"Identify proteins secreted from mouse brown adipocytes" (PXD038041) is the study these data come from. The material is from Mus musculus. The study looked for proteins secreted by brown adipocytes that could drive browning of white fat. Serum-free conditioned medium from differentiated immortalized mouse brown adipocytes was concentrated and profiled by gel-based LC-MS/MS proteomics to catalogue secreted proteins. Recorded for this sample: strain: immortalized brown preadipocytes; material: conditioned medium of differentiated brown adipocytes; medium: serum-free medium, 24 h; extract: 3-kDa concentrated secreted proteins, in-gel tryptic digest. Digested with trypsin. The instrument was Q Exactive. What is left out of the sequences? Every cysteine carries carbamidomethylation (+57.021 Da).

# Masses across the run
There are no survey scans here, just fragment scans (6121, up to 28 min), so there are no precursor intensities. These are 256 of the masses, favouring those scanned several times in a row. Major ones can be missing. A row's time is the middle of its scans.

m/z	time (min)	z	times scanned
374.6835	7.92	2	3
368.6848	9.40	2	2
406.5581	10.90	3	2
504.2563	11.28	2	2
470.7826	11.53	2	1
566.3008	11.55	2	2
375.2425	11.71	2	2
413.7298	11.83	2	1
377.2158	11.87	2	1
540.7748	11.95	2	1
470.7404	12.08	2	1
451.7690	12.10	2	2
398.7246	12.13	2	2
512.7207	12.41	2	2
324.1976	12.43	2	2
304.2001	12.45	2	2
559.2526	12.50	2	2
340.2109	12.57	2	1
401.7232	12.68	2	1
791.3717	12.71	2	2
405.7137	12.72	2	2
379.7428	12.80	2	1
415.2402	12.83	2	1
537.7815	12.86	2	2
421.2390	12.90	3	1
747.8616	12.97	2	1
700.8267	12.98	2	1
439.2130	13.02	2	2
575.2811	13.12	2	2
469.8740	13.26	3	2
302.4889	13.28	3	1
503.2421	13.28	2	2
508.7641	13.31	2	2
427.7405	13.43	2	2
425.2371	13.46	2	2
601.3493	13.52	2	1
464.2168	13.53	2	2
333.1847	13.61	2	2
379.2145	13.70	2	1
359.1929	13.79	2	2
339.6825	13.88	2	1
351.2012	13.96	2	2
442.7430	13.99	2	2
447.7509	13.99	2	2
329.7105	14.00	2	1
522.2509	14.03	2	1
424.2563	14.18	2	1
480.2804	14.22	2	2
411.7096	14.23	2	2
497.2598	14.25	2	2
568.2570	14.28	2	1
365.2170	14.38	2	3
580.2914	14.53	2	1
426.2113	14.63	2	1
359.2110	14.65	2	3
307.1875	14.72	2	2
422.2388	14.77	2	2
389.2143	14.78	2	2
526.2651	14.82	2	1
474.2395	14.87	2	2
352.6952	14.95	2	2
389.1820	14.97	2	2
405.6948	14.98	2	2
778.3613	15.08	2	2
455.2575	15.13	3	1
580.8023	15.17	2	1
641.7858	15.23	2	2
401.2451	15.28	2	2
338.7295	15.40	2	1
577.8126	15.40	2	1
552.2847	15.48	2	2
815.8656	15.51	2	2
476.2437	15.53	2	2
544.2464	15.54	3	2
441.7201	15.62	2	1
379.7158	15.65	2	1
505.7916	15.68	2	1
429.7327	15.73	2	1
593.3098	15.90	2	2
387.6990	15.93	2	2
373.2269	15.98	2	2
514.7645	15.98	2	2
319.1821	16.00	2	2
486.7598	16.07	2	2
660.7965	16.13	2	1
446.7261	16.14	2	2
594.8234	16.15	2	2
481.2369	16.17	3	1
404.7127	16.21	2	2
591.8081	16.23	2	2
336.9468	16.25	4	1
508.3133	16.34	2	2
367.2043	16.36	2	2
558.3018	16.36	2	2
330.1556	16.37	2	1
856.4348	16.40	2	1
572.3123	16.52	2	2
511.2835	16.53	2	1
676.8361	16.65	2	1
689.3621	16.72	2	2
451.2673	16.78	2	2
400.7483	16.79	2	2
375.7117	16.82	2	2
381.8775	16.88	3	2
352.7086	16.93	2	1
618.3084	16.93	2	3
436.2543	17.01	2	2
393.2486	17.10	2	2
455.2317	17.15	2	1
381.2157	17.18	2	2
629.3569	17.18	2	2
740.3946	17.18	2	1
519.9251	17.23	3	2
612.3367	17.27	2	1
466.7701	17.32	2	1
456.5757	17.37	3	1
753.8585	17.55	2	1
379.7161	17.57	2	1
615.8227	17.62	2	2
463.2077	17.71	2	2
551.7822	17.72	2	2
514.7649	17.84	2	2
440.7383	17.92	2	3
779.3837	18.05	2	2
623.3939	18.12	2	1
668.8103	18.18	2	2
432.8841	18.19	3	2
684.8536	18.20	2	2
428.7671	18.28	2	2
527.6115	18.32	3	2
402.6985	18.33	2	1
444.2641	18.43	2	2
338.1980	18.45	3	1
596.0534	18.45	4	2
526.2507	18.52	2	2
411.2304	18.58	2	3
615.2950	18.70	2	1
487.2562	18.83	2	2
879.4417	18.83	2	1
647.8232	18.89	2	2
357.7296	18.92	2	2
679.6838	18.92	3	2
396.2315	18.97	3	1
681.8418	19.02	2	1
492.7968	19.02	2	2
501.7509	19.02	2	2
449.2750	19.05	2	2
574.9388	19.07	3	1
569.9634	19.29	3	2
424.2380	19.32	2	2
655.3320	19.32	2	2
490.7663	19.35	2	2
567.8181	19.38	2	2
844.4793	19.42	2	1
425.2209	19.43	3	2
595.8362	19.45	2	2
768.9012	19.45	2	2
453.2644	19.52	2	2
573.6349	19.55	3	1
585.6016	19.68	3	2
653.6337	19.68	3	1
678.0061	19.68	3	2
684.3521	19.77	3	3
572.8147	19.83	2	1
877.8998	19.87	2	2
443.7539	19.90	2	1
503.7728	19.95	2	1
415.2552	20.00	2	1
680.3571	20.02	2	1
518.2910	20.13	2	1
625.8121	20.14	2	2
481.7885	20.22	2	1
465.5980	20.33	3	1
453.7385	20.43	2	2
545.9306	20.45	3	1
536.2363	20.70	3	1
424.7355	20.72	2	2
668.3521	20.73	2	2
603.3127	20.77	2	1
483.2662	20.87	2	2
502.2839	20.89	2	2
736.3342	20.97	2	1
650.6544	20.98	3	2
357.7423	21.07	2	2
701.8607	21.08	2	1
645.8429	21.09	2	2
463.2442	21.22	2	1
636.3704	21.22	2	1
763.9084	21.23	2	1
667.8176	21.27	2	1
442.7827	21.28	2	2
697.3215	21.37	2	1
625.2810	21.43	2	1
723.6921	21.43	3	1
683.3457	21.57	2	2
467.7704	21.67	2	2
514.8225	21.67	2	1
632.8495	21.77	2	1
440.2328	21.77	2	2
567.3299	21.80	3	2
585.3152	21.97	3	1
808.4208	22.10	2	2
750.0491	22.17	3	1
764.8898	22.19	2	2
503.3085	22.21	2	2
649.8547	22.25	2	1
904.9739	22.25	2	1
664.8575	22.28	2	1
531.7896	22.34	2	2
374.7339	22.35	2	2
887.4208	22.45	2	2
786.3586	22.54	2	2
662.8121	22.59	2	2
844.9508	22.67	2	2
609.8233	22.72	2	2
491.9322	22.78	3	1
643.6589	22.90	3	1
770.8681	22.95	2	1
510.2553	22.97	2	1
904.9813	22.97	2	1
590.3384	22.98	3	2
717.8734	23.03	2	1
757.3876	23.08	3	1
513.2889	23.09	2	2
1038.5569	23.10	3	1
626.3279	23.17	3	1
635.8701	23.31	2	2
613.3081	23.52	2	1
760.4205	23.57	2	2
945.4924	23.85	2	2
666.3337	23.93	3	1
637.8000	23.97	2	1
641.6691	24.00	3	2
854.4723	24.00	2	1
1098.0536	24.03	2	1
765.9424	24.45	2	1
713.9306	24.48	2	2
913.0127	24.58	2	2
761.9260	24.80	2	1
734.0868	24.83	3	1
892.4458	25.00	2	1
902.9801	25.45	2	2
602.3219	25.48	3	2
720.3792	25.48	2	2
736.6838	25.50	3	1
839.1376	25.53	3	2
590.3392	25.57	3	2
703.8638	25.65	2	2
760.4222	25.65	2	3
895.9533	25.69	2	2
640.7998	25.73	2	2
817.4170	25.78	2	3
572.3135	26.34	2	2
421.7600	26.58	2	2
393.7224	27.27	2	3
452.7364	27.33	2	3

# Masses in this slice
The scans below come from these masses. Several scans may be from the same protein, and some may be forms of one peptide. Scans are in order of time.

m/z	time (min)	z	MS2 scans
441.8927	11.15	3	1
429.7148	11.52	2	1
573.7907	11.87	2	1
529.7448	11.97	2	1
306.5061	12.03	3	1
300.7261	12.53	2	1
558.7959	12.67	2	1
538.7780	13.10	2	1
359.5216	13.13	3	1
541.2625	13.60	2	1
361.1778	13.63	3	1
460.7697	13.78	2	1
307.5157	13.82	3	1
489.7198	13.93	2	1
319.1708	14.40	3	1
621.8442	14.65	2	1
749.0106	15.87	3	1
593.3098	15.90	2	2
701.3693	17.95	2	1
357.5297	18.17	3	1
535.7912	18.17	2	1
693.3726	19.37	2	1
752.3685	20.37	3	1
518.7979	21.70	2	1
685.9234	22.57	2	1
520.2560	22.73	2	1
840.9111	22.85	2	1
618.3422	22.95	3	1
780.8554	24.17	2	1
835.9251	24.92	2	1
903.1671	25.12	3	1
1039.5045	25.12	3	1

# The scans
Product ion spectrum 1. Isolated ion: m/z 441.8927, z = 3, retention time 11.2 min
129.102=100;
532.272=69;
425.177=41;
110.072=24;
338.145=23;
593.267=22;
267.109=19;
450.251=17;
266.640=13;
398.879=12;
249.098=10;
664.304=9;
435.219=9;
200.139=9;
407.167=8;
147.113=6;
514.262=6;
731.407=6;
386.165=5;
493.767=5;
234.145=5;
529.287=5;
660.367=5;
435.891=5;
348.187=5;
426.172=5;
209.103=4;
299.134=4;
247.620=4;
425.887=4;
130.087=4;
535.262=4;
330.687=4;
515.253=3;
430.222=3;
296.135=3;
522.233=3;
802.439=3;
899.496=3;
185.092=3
Best candidate: (+42.01)-SHASPAAKPSNSK (very strong, 99%)
From: Peptidyl-prolyl cis-trans isomerase D (Ppid, Q9CR16)
Explained peaks: 110.07 [Imm-H] | 129.10 [y1-18] | 130.09 [y1-17] | 147.11 [y1] | 185.09 [internal-SP] | 200.14 [internal-AK] | 209.10 [internal-HA] | 234.15 [y2] | 249.10 [b2-18] | 266.64 [y5^2+] | 267.11 [b2] | 296.14 [internal-HAS] | 299.13 [internal-PSN] | 330.69 [y6^2+] | 338.15 [b3] | 348.19 [y3] | 386.17 [internal-PSNS] | 398.88 [y12^3+] | 407.17 [b4-18] | 425.18 [b4] | 435.22 [y4] | 435.89 [prec-18^3+] | 450.25 [y9^2+] | 493.77 [y10^2+] | 514.26 [y5-18] | 522.23 [b5] | 529.29 [y11^2+] | 532.27 [y5] | 593.27 [b6] | 660.37 [y6] | 664.30 [b7] | 731.41 [y7] | 802.44 [y8] | 899.50 [y9]

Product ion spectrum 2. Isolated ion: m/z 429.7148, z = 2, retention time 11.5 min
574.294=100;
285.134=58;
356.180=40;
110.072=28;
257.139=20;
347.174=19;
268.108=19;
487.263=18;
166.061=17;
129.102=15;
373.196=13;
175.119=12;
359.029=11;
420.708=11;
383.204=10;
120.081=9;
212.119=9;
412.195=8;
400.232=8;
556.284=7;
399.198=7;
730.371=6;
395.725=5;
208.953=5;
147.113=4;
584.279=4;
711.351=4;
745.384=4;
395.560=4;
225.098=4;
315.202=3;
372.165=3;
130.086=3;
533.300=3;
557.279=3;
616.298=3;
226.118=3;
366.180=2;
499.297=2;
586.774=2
Best candidate: FHSSPQR (very strong, 99%)
From: DNA primase small subunit (Prim1, P20664)
Explained peaks: 110.07 [Imm-H] | 120.08 [Imm-F] | 175.12 [y1] | 225.10 [internal-HS] | 226.12 [internal-PQ] | 257.14 [a2] | 285.13 [b2] | 347.17 [y6-18^2+] | 356.18 [y6^2+] | 372.17 [b3] | 383.20 [y3-17] | 400.23 [y3] | 420.71 [prec-18^2+] | 487.26 [y4] | 556.28 [y5-18] | 574.29 [y5] | 711.35 [y6]

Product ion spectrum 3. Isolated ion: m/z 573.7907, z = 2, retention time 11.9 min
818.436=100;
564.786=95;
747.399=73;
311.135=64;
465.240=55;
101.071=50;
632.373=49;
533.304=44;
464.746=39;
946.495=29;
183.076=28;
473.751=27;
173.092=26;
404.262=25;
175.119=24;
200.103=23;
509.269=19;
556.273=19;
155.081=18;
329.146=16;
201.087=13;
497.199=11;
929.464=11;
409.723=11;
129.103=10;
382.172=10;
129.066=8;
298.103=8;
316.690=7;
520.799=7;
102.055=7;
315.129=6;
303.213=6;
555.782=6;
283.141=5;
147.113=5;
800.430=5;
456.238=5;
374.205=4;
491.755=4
Best candidate: EAQADVETKR (very strong, 99%)
From: 1-phosphatidylinositol 4,5-bisphosphate phosphodiesterase beta-3 (Plcb3, P51432)
Explained peaks: 101.07 [Imm-Q] | 102.06 [a1] | 173.09 [a2] | 175.12 [y1] | 183.08 [b2-18] | 200.10 [internal-AQ] | 201.09 [b2] | 303.21 [y2] | 311.14 [b3-18] | 315.13 [internal-QAD] | 316.69 [y5^2+] | 329.15 [b3] | 374.21 [y6^2+] | 382.17 [b4-18] | 404.26 [y3] | 409.72 [y7^2+] | 464.75 [y8-18^2+] | 465.24 [y8-17^2+] | 473.75 [y8^2+] | 497.20 [b5-18] | 509.27 [y9^2+] | 533.30 [y4] | 564.79 [prec-18^2+] | 632.37 [y5] | 747.40 [y6] | 800.43 [y7-18] | 818.44 [y7] | 929.46 [y8-17] | 946.50 [y8]

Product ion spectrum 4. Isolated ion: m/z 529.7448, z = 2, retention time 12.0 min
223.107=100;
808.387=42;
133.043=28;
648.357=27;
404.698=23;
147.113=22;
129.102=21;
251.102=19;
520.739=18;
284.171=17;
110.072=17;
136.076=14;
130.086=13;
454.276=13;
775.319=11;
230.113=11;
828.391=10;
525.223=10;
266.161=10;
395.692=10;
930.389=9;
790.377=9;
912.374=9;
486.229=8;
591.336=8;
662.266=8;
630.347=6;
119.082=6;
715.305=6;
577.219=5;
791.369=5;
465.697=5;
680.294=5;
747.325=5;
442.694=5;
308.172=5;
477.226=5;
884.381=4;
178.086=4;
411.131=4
Best candidate: SYCGHGIHK (very strong, 99%)
From: Methionine aminopeptidase 1 (Metap1, Q8BP48)
Explained peaks: 110.07 [Imm-H] | 129.10 [y1-18] | 130.09 [y1-17] | 133.04 [Imm-C(cam)] | 136.08 [Imm-Y] | 147.11 [y1] | 223.11 [a2] | 251.10 [b2] | 266.16 [y2-18] | 284.17 [y2] | 308.17 [internal-HGI] | 404.70 [y7^2+] | 411.13 [b3] | 454.28 [y4] | 486.23 [y8^2+] | 520.74 [prec-18^2+] | 591.34 [y5] | 648.36 [y6] | 747.33 [a7] | 775.32 [b7] | 808.39 [y7] | 884.38 [a8] | 912.37 [b8]

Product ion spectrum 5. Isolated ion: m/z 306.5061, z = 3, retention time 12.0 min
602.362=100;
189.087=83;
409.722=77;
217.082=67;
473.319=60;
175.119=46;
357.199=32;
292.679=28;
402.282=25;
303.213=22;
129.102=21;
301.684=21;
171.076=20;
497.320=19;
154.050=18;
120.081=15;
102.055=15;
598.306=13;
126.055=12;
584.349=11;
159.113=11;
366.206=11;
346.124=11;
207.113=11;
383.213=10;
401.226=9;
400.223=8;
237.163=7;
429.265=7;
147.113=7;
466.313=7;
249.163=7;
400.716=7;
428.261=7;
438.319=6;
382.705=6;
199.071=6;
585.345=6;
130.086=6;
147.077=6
Best candidate: VSEEAVKR (very strong, 99%)
From: Protein phosphatase 1B (Ppm1b, P36993)
Explained peaks: 102.06 [Imm-E] | 159.11 [a2] | 175.12 [y1] | 189.09 [internal-SE-28] | 199.07 [internal-SE-18] | 217.08 [internal-SE] | 237.16 [y4^2+] | 292.68 [y5-18^2+] | 301.68 [y5^2+] | 303.21 [y2] | 346.12 [internal-SEE] | 357.20 [y6-18^2+] | 366.21 [y6^2+] | 400.72 [y7-18^2+] | 402.28 [y3] | 409.72 [y7^2+] | 473.32 [y4] | 584.35 [y5-18] | 602.36 [y5]

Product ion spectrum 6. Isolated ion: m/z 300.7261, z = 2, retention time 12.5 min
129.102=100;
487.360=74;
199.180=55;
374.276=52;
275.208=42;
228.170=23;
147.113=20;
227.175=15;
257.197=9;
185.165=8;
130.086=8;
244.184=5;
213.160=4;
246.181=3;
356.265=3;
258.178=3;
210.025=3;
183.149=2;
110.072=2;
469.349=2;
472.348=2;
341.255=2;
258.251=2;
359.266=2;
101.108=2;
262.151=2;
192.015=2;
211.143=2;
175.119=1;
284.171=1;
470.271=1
Best candidate: not identified

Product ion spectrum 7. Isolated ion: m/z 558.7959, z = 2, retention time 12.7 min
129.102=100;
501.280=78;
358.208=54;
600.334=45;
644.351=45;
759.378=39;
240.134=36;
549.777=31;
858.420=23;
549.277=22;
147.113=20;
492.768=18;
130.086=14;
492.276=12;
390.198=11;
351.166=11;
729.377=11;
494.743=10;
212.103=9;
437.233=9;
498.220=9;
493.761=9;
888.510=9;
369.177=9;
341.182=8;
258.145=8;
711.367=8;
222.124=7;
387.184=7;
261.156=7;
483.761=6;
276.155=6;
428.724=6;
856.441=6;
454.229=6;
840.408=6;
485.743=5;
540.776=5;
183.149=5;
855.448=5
Best candidate: DPFRKDPNK (very strong, 99%)
From: Glutamine synthetase (Glul, P15105)
Explained peaks: 129.10 [y1-18] | 130.09 [y1-17] | 147.11 [y1] | 212.10 [internal-PN] | 261.16 [y2] | 341.18 [y3-17] | 358.21 [y3] | 428.72 [b7^2+] | 485.74 [b8^2+] | 492.28 [y8-18^2+] | 492.77 [y8-17^2+] | 501.28 [y8^2+] | 644.35 [b5] | 759.38 [b6]

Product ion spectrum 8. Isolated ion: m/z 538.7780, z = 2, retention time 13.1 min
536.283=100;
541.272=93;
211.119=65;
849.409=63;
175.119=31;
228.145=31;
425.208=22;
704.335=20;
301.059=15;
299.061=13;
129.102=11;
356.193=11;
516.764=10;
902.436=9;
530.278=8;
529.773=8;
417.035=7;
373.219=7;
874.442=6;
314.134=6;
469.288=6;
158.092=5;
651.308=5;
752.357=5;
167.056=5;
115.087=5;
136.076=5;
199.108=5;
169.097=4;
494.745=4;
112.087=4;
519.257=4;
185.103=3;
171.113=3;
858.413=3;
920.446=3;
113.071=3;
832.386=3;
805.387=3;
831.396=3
Best candidate: ARPTDYPTR (very strong, 99%)
From: Choline/ethanolamine kinase (Chkb, O55229)
Explained peaks: 112.09 [Imm-R-17] | 136.08 [Imm-Y] | 158.09 [y1-17] | 171.11 [internal-PT-28] | 175.12 [y1] | 199.11 [internal-PT] | 211.12 [b2-17] | 228.15 [b2] | 314.13 [internal-PTD] | 356.19 [y3-17] | 373.22 [y3] | 425.21 [y7^2+] | 494.75 [y8-17^2+] | 519.26 [y4-17] | 529.77 [prec-18^2+] | 530.28 [prec-18^2+ isotope] | 536.28 [y4] | 541.27 [b5] | 651.31 [y5] | 704.34 [b6] | 752.36 [y6] | 831.40 [y7-18] | 832.39 [y7-17] | 849.41 [y7] | 874.44 [a8] | 902.44 [b8]

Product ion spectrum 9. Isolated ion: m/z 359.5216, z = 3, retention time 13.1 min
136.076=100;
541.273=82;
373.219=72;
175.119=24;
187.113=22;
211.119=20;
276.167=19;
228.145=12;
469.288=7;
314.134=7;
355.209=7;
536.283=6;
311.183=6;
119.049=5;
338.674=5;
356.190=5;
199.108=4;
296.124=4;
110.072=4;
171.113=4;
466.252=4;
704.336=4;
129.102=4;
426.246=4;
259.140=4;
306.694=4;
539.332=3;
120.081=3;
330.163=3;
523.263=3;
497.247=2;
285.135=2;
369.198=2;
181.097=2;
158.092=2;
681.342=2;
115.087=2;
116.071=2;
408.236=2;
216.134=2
The same neutral mass as scan 8, in a different charge state and at about the same time. Shared peaks include that scan's b2, b5, b6, y1, y3 and y4.
Best candidate: ARPTDYPTR (very strong, 99%)
From: Choline/ethanolamine kinase (Chkb, O55229)
Explained peaks: 136.08 [Imm-Y] | 158.09 [y1-17] | 171.11 [internal-PT-28] | 175.12 [y1] | 181.10 [internal-PT-18] | 187.11 [y3^2+] | 199.11 [internal-PT] | 211.12 [b2-17] | 228.15 [b2] | 259.14 [y2-17] | 276.17 [y2] | 296.12 [internal-PTD-18] | 314.13 [internal-PTD] | 355.21 [y3-18] | 356.19 [y3-17] | 373.22 [y3] | 408.24 [b4-18] | 426.25 [b4] | 523.26 [b5-18] | 536.28 [y4] | 541.27 [b5] | 704.34 [b6]

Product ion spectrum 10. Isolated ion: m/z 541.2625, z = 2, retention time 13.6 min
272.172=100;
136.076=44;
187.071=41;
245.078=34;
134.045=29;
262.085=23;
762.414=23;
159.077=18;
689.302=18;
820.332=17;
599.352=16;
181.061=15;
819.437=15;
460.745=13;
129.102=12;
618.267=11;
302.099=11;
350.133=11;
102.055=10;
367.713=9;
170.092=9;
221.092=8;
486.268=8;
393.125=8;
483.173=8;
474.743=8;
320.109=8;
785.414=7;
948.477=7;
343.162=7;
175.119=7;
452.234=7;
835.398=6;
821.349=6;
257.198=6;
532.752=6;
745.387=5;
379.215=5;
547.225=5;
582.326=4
Best candidate: KKNDIYGED (very strong, 99%)
From: Rab GDP dissociation inhibitor beta (Gdi2, Q61598)
Explained peaks: 102.06 [Imm-E] | 134.05 [y1] | 136.08 [Imm-Y] | 245.08 [y2-18] | 257.20 [b2] | 302.10 [y3-18] | 320.11 [y3] | 343.16 [internal-NDI] | 350.13 [internal-YGE] | 474.74 [b8^2+] | 483.17 [y4] | 486.27 [b4] | 532.75 [prec-17^2+] | 582.33 [b5-17] | 599.35 [b5] | 745.39 [b6-17] | 762.41 [b6] | 819.44 [b7] | 948.48 [b8]

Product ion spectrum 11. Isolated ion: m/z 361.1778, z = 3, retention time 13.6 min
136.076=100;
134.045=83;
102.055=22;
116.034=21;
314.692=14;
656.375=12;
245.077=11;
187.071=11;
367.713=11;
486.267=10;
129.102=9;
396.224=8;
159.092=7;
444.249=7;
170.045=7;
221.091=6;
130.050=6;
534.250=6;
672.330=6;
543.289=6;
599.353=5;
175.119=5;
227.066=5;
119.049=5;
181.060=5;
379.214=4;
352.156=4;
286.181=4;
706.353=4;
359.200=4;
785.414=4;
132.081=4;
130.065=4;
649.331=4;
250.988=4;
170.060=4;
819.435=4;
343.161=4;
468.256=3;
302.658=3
The same neutral mass as scan 10, at another charge and at about the same time. The peaks in common include that scan's b4, b5, b7 and y1.
Best candidate: KKNDIYGED (very strong, 99%)
From: Rab GDP dissociation inhibitor beta (Gdi2, Q61598)
Explained peaks: 102.06 [Imm-E] | 116.03 [y1-18] | 129.10 [b2^2+] | 134.05 [y1] | 136.08 [Imm-Y] | 187.07 [internal-GE] | 221.09 [internal-YG] | 245.08 [y2-18] | 343.16 [internal-NDI] | 468.26 [b4-18] | 486.27 [b4] | 599.35 [b5] | 819.44 [b7]

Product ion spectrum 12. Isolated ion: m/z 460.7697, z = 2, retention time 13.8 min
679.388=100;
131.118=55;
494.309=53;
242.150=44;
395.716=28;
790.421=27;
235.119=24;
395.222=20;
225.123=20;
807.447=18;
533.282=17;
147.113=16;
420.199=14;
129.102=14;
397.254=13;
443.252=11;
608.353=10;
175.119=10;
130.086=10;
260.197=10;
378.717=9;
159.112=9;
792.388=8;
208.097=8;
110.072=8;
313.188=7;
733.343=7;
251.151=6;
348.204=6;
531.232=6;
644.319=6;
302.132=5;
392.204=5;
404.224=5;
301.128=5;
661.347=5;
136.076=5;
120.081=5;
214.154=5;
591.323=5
Best candidate: LQANPHLK (very strong, 99%)
From: Aminoacylase-1 (Acy1, Q99JW2)
Explained peaks: 110.07 [Imm-H] | 129.10 [y1-18] | 130.09 [y1-17] | 147.11 [y1] | 214.15 [a2] | 225.12 [b2-17] | 235.12 [internal-PH] | 242.15 [b2] | 251.15 [internal-HL] | 260.20 [y2] | 313.19 [b3] | 348.20 [internal-PHL] | 395.72 [y7-17^2+] | 397.25 [y3] | 404.22 [y7^2+] | 420.20 [internal-ANPH] | 494.31 [y4] | 591.32 [y5-17] | 608.35 [y5] | 644.32 [b6-17] | 661.35 [b6] | 679.39 [y6] | 790.42 [y7-17] | 807.45 [y7]

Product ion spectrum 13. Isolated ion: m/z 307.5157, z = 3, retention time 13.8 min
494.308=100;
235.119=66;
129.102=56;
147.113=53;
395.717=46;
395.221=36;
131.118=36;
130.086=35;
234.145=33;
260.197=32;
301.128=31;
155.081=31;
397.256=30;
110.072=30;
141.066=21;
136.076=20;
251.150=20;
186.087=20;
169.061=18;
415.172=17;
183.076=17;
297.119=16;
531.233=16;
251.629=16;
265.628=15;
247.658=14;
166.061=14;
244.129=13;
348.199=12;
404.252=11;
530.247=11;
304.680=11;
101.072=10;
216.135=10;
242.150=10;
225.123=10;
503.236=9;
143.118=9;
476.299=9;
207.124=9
The same neutral mass as scan 12, at another charge and at about the same time. Recurring here: scan 12's b2, y1, y2, y3 and y4.
Best candidate: LQANPHLK (very strong, 99%)
From: Aminoacylase-1 (Acy1, Q99JW2)
Explained peaks: 101.07 [Imm-Q] | 110.07 [Imm-H] | 129.10 [y1-18] | 130.09 [y1-17] | 147.11 [y1] | 225.12 [b2-17] | 242.15 [b2] | 247.66 [y4^2+] | 260.20 [y2] | 304.68 [y5^2+] | 395.72 [y7-17^2+] | 397.26 [y3] | 476.30 [y4-18] | 494.31 [y4]

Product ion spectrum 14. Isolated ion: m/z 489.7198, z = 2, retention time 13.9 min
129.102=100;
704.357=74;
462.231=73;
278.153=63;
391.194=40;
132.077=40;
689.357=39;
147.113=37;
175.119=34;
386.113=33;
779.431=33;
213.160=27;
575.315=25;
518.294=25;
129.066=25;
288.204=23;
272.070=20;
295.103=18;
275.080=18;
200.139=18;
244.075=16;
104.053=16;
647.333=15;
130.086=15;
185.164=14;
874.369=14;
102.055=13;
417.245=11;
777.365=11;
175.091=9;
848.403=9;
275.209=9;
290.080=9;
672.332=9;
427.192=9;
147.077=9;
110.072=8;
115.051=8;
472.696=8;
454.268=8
Best candidate: ECNLASER (very strong, 99%)
From: DNA helicase B (Helb, Q6NVF4)
Explained peaks: 102.06 [a1] | 175.12 [y1] | 272.07 [b2-18] | 290.08 [b2] | 386.11 [b3-18] | 391.19 [y3] | 462.23 [y4] | 575.32 [y5] | 672.33 [y6-17] | 689.36 [y6]

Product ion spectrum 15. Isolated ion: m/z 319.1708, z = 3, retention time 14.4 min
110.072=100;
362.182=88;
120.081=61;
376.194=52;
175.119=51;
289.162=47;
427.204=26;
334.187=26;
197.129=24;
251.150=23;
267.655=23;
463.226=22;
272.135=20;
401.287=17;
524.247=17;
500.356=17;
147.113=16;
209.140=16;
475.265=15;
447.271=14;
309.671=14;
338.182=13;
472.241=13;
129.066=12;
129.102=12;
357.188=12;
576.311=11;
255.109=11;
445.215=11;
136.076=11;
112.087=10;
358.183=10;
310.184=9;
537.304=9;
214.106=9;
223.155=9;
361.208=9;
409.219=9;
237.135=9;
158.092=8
Best candidate: ELHLSSNR (very strong, 99%)
From: Leucine-rich HEV glycoprotein (Lrg1, Q91XL1)
Explained peaks: 110.07 [Imm-H] | 112.09 [Imm-R-17] | 158.09 [y1-17] | 175.12 [y1] | 223.16 [internal-LH-28] | 251.15 [internal-LH] | 272.14 [y2-17] | 289.16 [y2] | 338.18 [internal-HLS] | 357.19 [y6^2+] | 358.18 [y3-18] | 362.18 [b3-18] | 376.19 [y3] | 445.22 [y4-18] | 463.23 [y4] | 475.27 [b4-18] | 576.31 [y5]

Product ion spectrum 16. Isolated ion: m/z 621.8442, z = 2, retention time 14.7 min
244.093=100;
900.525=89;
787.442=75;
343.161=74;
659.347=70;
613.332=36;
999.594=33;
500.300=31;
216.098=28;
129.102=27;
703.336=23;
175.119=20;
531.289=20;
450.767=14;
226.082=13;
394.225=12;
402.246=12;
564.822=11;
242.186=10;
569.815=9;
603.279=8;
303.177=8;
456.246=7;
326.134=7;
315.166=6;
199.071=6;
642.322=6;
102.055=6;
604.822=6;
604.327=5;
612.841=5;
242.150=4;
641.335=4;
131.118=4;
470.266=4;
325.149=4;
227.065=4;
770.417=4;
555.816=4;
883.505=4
Best candidate: NEVLKQEVQR (very strong, 99%)
From: Sedoheptulokinase (Shpk, Q9D5J6)
Explained peaks: 102.06 [Imm-E] | 175.12 [y1] | 216.10 [a2] | 226.08 [b2-18] | 227.07 [b2-17] | 242.19 [internal-LK] | 244.09 [b2] | 303.18 [y2] | 315.17 [a3] | 325.15 [b3-18] | 326.13 [b3-17] | 343.16 [b3] | 394.23 [y6^2+] | 402.25 [y3] | 450.77 [y7^2+] | 456.25 [b4] | 500.30 [y8^2+] | 531.29 [y4] | 555.82 [y9-18^2+] | 564.82 [y9^2+] | 612.84 [prec-18^2+] | 613.33 [prec-17^2+] | 641.34 [y5-18] | 642.32 [y5-17] | 659.35 [y5] | 770.42 [y6-17] | 787.44 [y6] | 883.51 [y7-17] | 900.53 [y7] | 999.59 [y8]

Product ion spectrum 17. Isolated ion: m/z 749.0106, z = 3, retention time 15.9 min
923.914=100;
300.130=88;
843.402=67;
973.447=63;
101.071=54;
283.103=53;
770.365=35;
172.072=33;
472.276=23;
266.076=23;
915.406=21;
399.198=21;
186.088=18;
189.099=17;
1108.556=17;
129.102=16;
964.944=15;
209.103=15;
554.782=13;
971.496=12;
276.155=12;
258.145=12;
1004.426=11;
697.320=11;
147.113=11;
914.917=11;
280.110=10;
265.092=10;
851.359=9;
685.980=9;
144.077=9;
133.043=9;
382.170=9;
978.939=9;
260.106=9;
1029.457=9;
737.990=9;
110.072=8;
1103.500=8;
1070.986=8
Best candidate: NGQVCFSTQDHKPCNPVEK (very strong, 99%)
From: Protein phosphatase 1B (Ppm1b, P36993)
Explained peaks: 101.07 [Imm-Q] | 110.07 [Imm-H] | 129.10 [y1-18] | 133.04 [Imm-C(cam)] | 144.08 [a2] | 147.11 [y1] | 172.07 [b2] | 186.09 [internal-GQ] | 258.15 [y2-18] | 260.11 [internal-VC] | 276.16 [y2] | 283.10 [b3-17] | 300.13 [b3] | 382.17 [b4-17] | 399.20 [b4] | 472.28 [y4] | 554.78 [y9^2+] | 770.37 [y13^2+] | 843.40 [y7] | 914.92 [y15-18^2+] | 915.41 [y15-17^2+] | 923.91 [y15^2+] | 971.50 [y8] | 973.45 [y16^2+] | 1004.43 [b9-18] | 1108.56 [y9]

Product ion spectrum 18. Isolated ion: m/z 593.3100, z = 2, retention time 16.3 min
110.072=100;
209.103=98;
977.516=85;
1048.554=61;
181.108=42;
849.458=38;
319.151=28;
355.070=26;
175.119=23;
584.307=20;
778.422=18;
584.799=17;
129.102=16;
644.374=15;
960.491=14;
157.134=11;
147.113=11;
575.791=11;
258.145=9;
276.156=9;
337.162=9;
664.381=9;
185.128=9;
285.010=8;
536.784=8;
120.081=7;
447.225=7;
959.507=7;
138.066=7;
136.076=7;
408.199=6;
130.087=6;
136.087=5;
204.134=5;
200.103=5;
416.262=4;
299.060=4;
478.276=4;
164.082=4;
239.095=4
Best candidate: HAQANGFSVVR (very strong, 99%)
From: Methionine aminopeptidase 1 (Metap1, Q8BP48)
Explained peaks: 110.07 [Imm-H] | 120.08 [Imm-F] | 175.12 [y1] | 181.11 [a2] | 200.10 [internal-AQ] | 209.10 [b2] | 319.15 [b3-18] | 337.16 [b3] | 408.20 [b4] | 584.31 [prec-18^2+] | 584.80 [prec-17^2+] | 664.38 [y6] | 778.42 [y7] | 849.46 [y8] | 959.51 [y9-18] | 960.49 [y9-17] | 977.52 [y9] | 1048.55 [y10]

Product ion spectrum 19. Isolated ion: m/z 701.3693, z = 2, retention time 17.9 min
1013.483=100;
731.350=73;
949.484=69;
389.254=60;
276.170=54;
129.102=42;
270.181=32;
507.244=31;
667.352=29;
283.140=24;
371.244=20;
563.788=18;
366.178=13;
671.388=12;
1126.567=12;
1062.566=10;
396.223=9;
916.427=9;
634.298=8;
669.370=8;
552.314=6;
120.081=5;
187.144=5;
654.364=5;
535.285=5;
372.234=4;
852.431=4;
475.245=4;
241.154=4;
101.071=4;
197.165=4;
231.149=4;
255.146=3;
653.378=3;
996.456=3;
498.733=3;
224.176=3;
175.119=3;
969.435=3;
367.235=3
Best candidate: FKLPGQPPASM(+15.99)GR (very strong, 99%)
From: Rab GDP dissociation inhibitor beta (Gdi2, Q61598)
Explained peaks: 101.07 [Imm-Q] | 120.08 [Imm-F] | 175.12 [y1] | 276.17 [b2] | 283.14 [internal-PGQ] | 366.18 [y7^2+] | 371.24 [b3-18] | 389.25 [b3] | 396.22 [internal-LPGQ] | 475.25 [y10-64^2+] | 498.73 [y10-17^2+] | 507.24 [y10^2+] | 563.79 [y11^2+] | 634.30 [y6] | 653.38 [b6-18] | 654.36 [b6-17] | 667.35 [y7-64] | 669.37 [prec-64^2+] | 671.39 [b6] | 731.35 [y7] | 852.43 [y9-64] | 916.43 [y9] | 949.48 [y10-64] | 996.46 [y10-17] | 1013.48 [y10] | 1062.57 [y11-64] | 1126.57 [y11]

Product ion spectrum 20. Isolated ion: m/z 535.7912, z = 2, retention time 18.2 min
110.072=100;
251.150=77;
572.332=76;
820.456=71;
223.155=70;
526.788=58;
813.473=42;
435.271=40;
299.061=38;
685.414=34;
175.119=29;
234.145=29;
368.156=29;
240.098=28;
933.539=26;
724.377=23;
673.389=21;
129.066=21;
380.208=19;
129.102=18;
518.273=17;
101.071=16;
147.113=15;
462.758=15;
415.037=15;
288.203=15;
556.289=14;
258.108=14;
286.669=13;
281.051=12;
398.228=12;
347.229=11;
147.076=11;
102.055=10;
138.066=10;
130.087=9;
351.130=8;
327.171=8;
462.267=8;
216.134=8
Best candidate: EQQLHFIR (very strong, 99%)
From: Choline/ethanolamine kinase (Chkb, O55229)
Explained peaks: 101.07 [Imm-Q] | 102.06 [a1] | 110.07 [Imm-H] | 175.12 [y1] | 223.16 [internal-LH-28] | 240.10 [b2-18] | 251.15 [internal-LH] | 258.11 [b2] | 286.67 [y4^2+] | 288.20 [y2] | 368.16 [b3-18] | 435.27 [y3] | 462.76 [y7-17^2+] | 526.79 [prec-18^2+] | 572.33 [y4] | 685.41 [y5] | 813.47 [y6]

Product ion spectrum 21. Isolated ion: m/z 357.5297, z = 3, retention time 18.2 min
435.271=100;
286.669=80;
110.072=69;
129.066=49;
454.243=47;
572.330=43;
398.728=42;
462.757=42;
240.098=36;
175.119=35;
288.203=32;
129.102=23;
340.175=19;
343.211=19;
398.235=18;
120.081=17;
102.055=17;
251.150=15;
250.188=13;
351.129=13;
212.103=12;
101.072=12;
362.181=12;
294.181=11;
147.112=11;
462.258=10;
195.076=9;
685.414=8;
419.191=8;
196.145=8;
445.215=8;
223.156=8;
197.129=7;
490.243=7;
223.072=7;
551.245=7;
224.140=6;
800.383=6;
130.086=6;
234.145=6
Same neutral mass as scan 20, at another charge and at about the same time. The peaks in common include that scan's y1, y2, y3, y4, y4^2+ and y5.
Best candidate: EQQLHFIR (very strong, 99%)
From: Choline/ethanolamine kinase (Chkb, O55229)
Explained peaks: 101.07 [Imm-Q] | 102.06 [a1] | 110.07 [Imm-H] | 120.08 [Imm-F] | 175.12 [y1] | 223.16 [internal-LH-28] | 240.10 [b2-18] | 251.15 [internal-LH] | 286.67 [y4^2+] | 288.20 [y2] | 343.21 [y5^2+] | 398.73 [y6-17^2+] | 435.27 [y3] | 462.76 [y7-17^2+] | 572.33 [y4] | 685.41 [y5]

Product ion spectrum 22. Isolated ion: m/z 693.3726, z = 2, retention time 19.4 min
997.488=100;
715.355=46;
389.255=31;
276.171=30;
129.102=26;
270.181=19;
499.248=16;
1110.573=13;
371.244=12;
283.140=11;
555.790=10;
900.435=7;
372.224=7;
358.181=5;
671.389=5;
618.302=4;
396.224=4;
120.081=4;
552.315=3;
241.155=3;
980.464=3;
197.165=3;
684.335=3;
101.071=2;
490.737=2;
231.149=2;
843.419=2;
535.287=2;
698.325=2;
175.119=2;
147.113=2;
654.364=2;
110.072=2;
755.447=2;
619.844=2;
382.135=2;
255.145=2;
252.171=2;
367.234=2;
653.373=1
Compared with scan 19, the neutral mass is about 15.99 Da lighter. Shared peaks include scan 19's b2, b3, b6 and y1. Moved by the same mass, divided by the ion's charge: that scan's y6 to 618.30, y7 to 715.36, y7^2+ to 358.18, y9 to 900.44, y10 to 997.49.
Best candidate: FKLPGQPPASMGR (very strong, 99%)
From: Rab GDP dissociation inhibitor beta (Gdi2, Q61598)
Explained peaks: 101.07 [Imm-Q] | 120.08 [Imm-F] | 175.12 [y1] | 276.17 [b2] | 283.14 [internal-PGQ] | 358.18 [y7^2+] | 371.24 [b3-18] | 372.22 [b3-17] | 389.26 [b3] | 396.22 [internal-LPGQ] | 490.74 [y10-17^2+] | 499.25 [y10^2+] | 555.79 [y11^2+] | 618.30 [y6] | 619.84 [y12^2+] | 653.37 [b6-18] | 654.36 [b6-17] | 671.39 [b6] | 698.33 [y7-17] | 715.36 [y7] | 843.42 [y8] | 900.44 [y9] | 980.46 [y10-17] | 997.49 [y10] | 1110.57 [y11]

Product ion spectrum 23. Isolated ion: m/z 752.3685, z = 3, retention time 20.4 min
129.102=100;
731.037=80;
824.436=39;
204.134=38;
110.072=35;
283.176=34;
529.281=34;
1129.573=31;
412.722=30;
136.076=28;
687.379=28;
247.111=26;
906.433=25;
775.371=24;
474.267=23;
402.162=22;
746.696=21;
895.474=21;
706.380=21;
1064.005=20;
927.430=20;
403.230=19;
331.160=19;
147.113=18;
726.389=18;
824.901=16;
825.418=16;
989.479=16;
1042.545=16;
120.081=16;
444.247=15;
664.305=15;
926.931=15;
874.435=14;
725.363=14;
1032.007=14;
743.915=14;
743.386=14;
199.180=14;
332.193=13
Best candidate: KSDIYVCM(+15.99)ISFAHNVAAQGK (very strong, 99%)
From: Rab GDP dissociation inhibitor beta (Gdi2, Q61598)
Explained peaks: 110.07 [Imm-H] | 120.08 [Imm-F] | 129.10 [y1-18] | 136.08 [Imm-Y] | 147.11 [y1] | 204.13 [y2] | 331.16 [b3] | 332.19 [y3] | 403.23 [y4] | 412.72 [y8^2+] | 444.25 [b4] | 474.27 [y5] | 687.38 [y7] | 706.38 [b6] | 731.04 [prec-64^3+] | 746.70 [prec-17^3+] | 775.37 [y14^2+] | 824.44 [y8] | 824.90 [y15^2+] | 874.44 [y16-64^2+] | 895.47 [y9] | 906.43 [y16^2+] | 1032.01 [y19-64^2+] | 1042.55 [y10] | 1064.01 [y19^2+] | 1129.57 [y11]

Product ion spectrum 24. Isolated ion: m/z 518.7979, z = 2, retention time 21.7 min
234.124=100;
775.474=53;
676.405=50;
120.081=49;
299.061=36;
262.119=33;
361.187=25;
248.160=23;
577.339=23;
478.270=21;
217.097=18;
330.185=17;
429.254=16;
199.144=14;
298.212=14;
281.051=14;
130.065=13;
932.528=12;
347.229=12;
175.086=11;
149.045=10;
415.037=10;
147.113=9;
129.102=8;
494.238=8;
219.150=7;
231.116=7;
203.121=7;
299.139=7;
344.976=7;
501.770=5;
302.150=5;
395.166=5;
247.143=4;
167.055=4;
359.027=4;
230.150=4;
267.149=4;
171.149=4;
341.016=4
Best candidate: NFVVVMVTK (very strong, 99%)
From: UV excision repair protein RAD23 homolog A (Rad23a, P54726) (or a close relative)
Explained peaks: 120.08 [Imm-F] | 129.10 [y1-18] | 147.11 [y1] | 171.15 [internal-VV-28] | 199.14 [internal-VV] | 203.12 [internal-VM-28] | 219.15 [internal-FV-28] | 230.15 [y2-18] | 231.12 [internal-VM] | 234.12 [a2] | 247.14 [internal-FV] | 248.16 [y2] | 262.12 [b2] | 298.21 [internal-VVV] | 330.19 [internal-VVM] | 347.23 [y3] | 361.19 [b3] | 429.25 [internal-VVVM] | 478.27 [y4] | 577.34 [y5] | 676.41 [y6] | 775.47 [y7]

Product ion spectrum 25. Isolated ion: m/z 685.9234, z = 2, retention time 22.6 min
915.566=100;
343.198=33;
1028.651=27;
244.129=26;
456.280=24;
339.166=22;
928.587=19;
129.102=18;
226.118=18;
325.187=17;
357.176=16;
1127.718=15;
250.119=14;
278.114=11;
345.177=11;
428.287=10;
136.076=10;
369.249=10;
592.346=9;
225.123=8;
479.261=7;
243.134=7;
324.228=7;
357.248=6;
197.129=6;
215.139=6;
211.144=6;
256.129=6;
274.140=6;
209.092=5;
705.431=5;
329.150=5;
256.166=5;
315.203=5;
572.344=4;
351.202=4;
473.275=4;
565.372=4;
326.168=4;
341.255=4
Best candidate: DKVIPLIIQGFK (very strong, 99%)
From: Selenide, water dikinase 1 (Sephs1, Q8BH69)
Explained peaks: 129.10 [y1-18] | 211.14 [internal-IP] | 226.12 [b2-18] | 244.13 [b2] | 315.20 [a3] | 324.23 [internal-IPL] | 325.19 [b3-18] | 326.17 [b3-17] | 341.26 [internal-KVI] | 343.20 [b3] | 351.20 [y3] | 428.29 [a4] | 456.28 [b4] | 479.26 [y4] | 565.37 [internal-PLIIQ] | 592.35 [y5] | 705.43 [y6] | 915.57 [y8] | 1028.65 [y9] | 1127.72 [y10]

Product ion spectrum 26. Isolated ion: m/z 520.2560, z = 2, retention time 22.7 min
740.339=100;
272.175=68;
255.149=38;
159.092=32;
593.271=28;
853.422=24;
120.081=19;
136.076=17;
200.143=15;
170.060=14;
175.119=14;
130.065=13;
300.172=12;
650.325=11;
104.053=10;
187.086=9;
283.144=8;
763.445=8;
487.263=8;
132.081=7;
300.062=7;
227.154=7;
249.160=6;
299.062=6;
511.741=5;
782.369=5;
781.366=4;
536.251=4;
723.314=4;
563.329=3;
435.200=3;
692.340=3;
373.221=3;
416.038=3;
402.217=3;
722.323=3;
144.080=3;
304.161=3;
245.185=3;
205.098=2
Best candidate: WLFGTMER (very strong, 99%)
From: Choline/ethanolamine kinase (Chkb, O55229)
Explained peaks: 104.05 [Imm-M] | 120.08 [Imm-F] | 159.09 [Imm-W] | 175.12 [y1] | 205.10 [internal-FG] | 272.18 [a2] | 300.17 [b2] | 304.16 [y2] | 435.20 [y3] | 511.74 [prec-17^2+] | 536.25 [y4] | 593.27 [y5] | 722.32 [y6-18] | 723.31 [y6-17] | 740.34 [y6] | 853.42 [y7]

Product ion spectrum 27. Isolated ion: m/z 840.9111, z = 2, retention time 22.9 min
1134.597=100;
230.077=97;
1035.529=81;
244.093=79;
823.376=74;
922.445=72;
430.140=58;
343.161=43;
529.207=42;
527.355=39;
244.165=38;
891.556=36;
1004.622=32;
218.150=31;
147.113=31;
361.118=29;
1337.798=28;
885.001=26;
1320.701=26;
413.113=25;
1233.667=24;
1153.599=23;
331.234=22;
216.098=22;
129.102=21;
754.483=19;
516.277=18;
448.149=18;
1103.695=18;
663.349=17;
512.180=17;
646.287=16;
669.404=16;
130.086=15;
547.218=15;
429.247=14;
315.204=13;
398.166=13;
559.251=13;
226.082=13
Best candidate: DNMSVVLVCFSNAPK (very strong, 99%)
From: Protein phosphatase 1B (Ppm1b, P36993)
Explained peaks: 129.10 [y1-18] | 130.09 [y1-17] | 147.11 [y1] | 230.08 [b2] | 244.17 [y2] | 315.20 [y3] | 361.12 [b3] | 429.25 [y4] | 430.14 [b4-18] | 448.15 [b4] | 516.28 [y5] | 529.21 [b5-18] | 547.22 [b5] | 646.29 [b6] | 663.35 [y6] | 823.38 [y7] | 922.45 [y8] | 1035.53 [y9] | 1134.60 [y10] | 1233.67 [y11] | 1320.70 [y12]
Probable second peptide in the scan: NEVSFVIHNLPVLAK (2+, m/z 840.48): 218.15 [y2] | 244.09 [b2] | 331.23 [y3] | 343.16 [b3] | 527.36 [y5] | 754.48 [y7] | 1004.62 [y9] | 1103.70 [y10] | 1153.60 [b10] | 1337.80 [y12]

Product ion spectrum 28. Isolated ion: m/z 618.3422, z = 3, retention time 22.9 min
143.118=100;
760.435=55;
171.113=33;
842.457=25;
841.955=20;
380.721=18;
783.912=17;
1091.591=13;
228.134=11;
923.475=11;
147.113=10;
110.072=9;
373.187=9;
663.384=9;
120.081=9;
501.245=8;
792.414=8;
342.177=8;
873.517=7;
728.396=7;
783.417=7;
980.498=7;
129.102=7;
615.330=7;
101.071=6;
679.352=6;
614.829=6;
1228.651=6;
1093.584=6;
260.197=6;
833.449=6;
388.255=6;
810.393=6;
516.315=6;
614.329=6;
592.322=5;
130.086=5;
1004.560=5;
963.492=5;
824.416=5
Best candidate: GIVQNLHSMLPFQQLK (very strong, 99%)
From: Sedoheptulokinase (Shpk, Q9D5J6)
Explained peaks: 101.07 [Imm-Q] | 110.07 [Imm-H] | 120.08 [Imm-F] | 129.10 [y1-18] | 130.09 [y1-17] | 143.12 [a2] | 147.11 [y1] | 171.11 [b2] | 228.13 [internal-VQ] | 260.20 [y2] | 342.18 [internal-VQN] | 373.19 [internal-PFQ] | 380.72 [y6^2+] | 388.26 [y3] | 501.25 [internal-PFQQ] | 516.32 [y4] | 614.33 [internal-PFQQL] | 614.83 [y10^2+] | 615.33 [y10^2+ isotope] | 663.38 [y5] | 728.40 [y12^2+] | 760.44 [y6] | 783.42 [y13-18^2+] | 783.91 [y13-17^2+] | 792.41 [y13^2+] | 833.45 [y14-17^2+] | 841.96 [y14^2+] | 842.46 [y14^2+ isotope] | 873.52 [y7] | 980.50 [b9] | 1004.56 [y8] | 1091.59 [y9] | 1093.58 [b10] | 1228.65 [y10]

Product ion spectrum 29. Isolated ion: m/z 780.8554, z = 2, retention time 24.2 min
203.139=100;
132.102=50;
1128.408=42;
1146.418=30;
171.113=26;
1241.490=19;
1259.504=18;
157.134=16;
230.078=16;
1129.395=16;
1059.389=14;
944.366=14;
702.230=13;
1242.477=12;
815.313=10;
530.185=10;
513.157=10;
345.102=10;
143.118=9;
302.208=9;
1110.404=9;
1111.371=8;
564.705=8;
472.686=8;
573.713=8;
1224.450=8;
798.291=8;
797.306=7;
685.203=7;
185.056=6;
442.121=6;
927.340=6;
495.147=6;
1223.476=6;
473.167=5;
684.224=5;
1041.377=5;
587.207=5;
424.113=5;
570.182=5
Best candidate: DNDGGAGDLEDSLVAL (very strong, 98%)
From: Protein phosphatase 1B (Ppm1b, P36993)
Explained peaks: 132.10 [y1] | 143.12 [internal-VA-28] | 171.11 [internal-VA] | 203.14 [y2] | 230.08 [b2] | 302.21 [y3] | 345.10 [b3] | 442.12 [b5-17] | 513.16 [b6-17] | 530.19 [b6] | 570.18 [b7-17] | 587.21 [b7] | 684.22 [b8-18] | 685.20 [b8-17] | 702.23 [b8] | 797.31 [b9-18] | 798.29 [b9-17] | 815.31 [b9] | 927.34 [b10-17] | 944.37 [b10] | 1041.38 [b11-18] | 1059.39 [b11] | 1128.41 [b12-18] | 1129.40 [b12-17] | 1146.42 [b12] | 1241.49 [b13-18] | 1242.48 [b13-17] | 1259.50 [b13]

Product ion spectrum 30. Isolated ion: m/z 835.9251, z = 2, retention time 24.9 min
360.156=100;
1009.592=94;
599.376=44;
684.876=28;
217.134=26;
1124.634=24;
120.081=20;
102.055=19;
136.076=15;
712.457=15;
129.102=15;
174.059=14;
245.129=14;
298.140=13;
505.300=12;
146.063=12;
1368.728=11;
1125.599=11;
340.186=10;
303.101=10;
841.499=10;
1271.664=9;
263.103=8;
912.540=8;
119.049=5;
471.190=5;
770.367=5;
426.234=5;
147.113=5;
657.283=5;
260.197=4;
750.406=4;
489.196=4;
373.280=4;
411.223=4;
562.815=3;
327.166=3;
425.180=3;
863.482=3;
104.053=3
Best candidate: (+42.01)-MEPFDPAELPELLK (very strong, 99%)
From: DNA primase small subunit (Prim1, P20664)
Explained peaks: 102.06 [Imm-E] | 104.05 [Imm-M] | 120.08 [Imm-F] | 129.10 [y1-18] | 146.06 [a1] | 147.11 [y1] | 174.06 [b1] | 217.13 [internal-PF-28] | 245.13 [internal-PF] | 260.20 [y2] | 263.10 [internal-FD] | 298.14 [internal-PAE] | 303.10 [b2] | 340.19 [internal-ELP] | 360.16 [internal-PFD] | 373.28 [y3] | 411.22 [internal-PAEL] | 489.20 [internal-EPFD] | 505.30 [y9^2+] | 562.82 [y10^2+] | 599.38 [y5] | 657.28 [internal-PFDPAE] | 684.88 [y12^2+] | 712.46 [y6] | 841.50 [y7] | 912.54 [y8] | 1009.59 [y9] | 1124.63 [y10] | 1368.73 [y12]

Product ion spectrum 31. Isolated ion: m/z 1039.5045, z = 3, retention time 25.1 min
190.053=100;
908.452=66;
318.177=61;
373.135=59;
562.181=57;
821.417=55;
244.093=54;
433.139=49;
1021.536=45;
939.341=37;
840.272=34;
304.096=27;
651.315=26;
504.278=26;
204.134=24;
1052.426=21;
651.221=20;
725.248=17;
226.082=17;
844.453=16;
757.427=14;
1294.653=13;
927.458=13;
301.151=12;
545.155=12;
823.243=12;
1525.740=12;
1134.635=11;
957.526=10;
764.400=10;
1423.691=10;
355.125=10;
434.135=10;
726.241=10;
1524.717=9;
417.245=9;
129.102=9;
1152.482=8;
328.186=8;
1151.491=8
Best candidate: (+42.01)-M(+15.99)NEEYDVIVLGTGLTECILSGIM(+15.99)SVNGK (very strong, 99%)
From: Rab GDP dissociation inhibitor beta (Gdi2, Q61598)
Explained peaks: 129.10 [y1-18] | 190.05 [b1] | 204.13 [y2] | 226.08 [internal-NE-18] | 244.09 [internal-NE] | 301.15 [y3-17] | 304.10 [b2] | 318.18 [y3] | 328.19 [internal-DVI] | 355.13 [internal-NEE-18] | 373.14 [internal-NEE] | 417.25 [y4] | 433.14 [b3] | 504.28 [y5] | 545.16 [b4-17] | 562.18 [b4] | 651.32 [y6] | 725.25 [b5] | 764.40 [y7] | 821.42 [y8] | 823.24 [b6-17] | 840.27 [b6] | 844.45 [y9-64] | 908.45 [y9] | 939.34 [b7] | 1021.54 [y10] | 1052.43 [b8] | 1151.49 [b9] | 1294.65 [y12] | 1423.69 [y13]

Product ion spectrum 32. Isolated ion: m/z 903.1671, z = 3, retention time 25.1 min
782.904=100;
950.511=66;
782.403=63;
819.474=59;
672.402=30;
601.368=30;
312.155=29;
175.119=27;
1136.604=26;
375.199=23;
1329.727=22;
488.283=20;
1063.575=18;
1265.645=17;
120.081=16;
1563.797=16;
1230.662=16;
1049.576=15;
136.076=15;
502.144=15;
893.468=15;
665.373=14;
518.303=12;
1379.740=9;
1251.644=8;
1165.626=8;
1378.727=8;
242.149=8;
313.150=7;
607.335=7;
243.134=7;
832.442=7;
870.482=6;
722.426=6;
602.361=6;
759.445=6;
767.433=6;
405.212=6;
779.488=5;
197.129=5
Best candidate: LYGAILQGVDSLVLESVMFAILAER (very strong, 99%)
From: Choline/ethanolamine kinase (Chkb, O55229)
Explained peaks: 120.08 [Imm-F] | 136.08 [Imm-Y] | 175.12 [y1] | 243.13 [internal-LE] | 375.20 [y3] | 405.21 [b4] | 488.28 [y4] | 518.30 [b5] | 601.37 [y5] | 672.40 [y6] | 759.45 [b7] | 819.47 [y7] | 950.51 [y8] | 1049.58 [y9] | 1136.60 [y10] | 1230.66 [b12] | 1265.65 [y11] | 1329.73 [b13] | 1378.73 [y12] | 1379.74 [y12 isotope]
Probable second peptide in the scan: AAVPSGASTGIYEALELR (2+, m/z 902.98): 242.15 [b3] | 893.47 [y7] | 1063.58 [y9] | 1563.80 [y15]

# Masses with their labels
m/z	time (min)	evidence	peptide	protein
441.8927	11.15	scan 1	(+42.01)-SHASPAAKPSNSK	Ppid
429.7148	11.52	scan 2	FHSSPQR	Prim1
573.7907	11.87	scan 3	EAQADVETKR	Plcb3
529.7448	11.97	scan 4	SYCGHGIHK	Metap1
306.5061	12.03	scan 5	VSEEAVKR	Ppm1b
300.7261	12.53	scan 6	unknown	-
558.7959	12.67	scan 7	DPFRKDPNK	Glul
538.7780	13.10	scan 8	ARPTDYPTR	Chkb
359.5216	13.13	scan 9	ARPTDYPTR	Chkb
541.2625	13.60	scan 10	KKNDIYGED	Gdi2
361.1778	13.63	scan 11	KKNDIYGED	Gdi2
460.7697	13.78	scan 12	LQANPHLK	Acy1
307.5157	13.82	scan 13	LQANPHLK	Acy1
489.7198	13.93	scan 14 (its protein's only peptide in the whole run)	ECNLASER	Helb (rests on one peptide)
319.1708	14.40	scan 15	ELHLSSNR	Lrg1
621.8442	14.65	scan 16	NEVLKQEVQR	Shpk
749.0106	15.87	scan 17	NGQVCFSTQDHKPCNPVEK	Ppm1b
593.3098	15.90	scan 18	HAQANGFSVVR	Metap1
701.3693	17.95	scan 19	FKLPGQPPASM(+15.99)GR	Gdi2
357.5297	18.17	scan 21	EQQLHFIR	Chkb
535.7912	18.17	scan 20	EQQLHFIR	Chkb
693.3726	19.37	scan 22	FKLPGQPPASMGR	Gdi2
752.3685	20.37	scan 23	KSDIYVCM(+15.99)ISFAHNVAAQGK	Gdi2
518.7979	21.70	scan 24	NFVVVMVTK	Rad23a (or a close relative)
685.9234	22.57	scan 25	DKVIPLIIQGFK	Sephs1
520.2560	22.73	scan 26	WLFGTMER	Chkb
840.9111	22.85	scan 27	DNMSVVLVCFSNAPK	Ppm1b
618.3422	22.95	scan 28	GIVQNLHSMLPFQQLK	Shpk
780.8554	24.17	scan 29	DNDGGAGDLEDSLVAL	Ppm1b
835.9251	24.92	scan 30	(+42.01)-MEPFDPAELPELLK	Prim1
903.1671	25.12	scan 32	LYGAILQGVDSLVLESVMFAILAER	Chkb
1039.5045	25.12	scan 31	(+42.01)-M(+15.99)NEEYDVIVLGTGLTECILSGIM(+15.99)SVNGK	Gdi2

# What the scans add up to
- Scans 2 and 30: 2 peptides of DNA primase small subunit (Prim1, P20664). These scans cover residues 1-14 and 262-268 of its 417 residues.
- Scans 4 and 18: 2 peptides of Methionine aminopeptidase 1 (Metap1, Q8BP48). These scans cover residues 279-298 of its 386 residues.
- Scans 5, 17, 27 and 29: 4 peptides of Protein phosphatase 1B (Ppm1b, P36993). These scans cover residues 159-177, 286-308 and 375-390 of its 390 residues.
- Scans 8, 9, 20, 21, 26 and 32: 4 peptides of Choline/ethanolamine kinase (Chkb, O55229). These scans cover residues 105-129, 187-194 and 298-314 of its 394 residues.
- Scans 10, 11, 19, 22, 23 and 31: 4 peptides of Rab GDP dissociation inhibitor beta (Gdi2, Q61598). These scans cover residues 1-28, 56-68, 329-348 and 437-445 of its 445 residues.
- Scans 16 and 28: 2 peptides of Sedoheptulokinase (Shpk, Q9D5J6). These scans cover residues 403-418 and 435-444 of its 476 residues.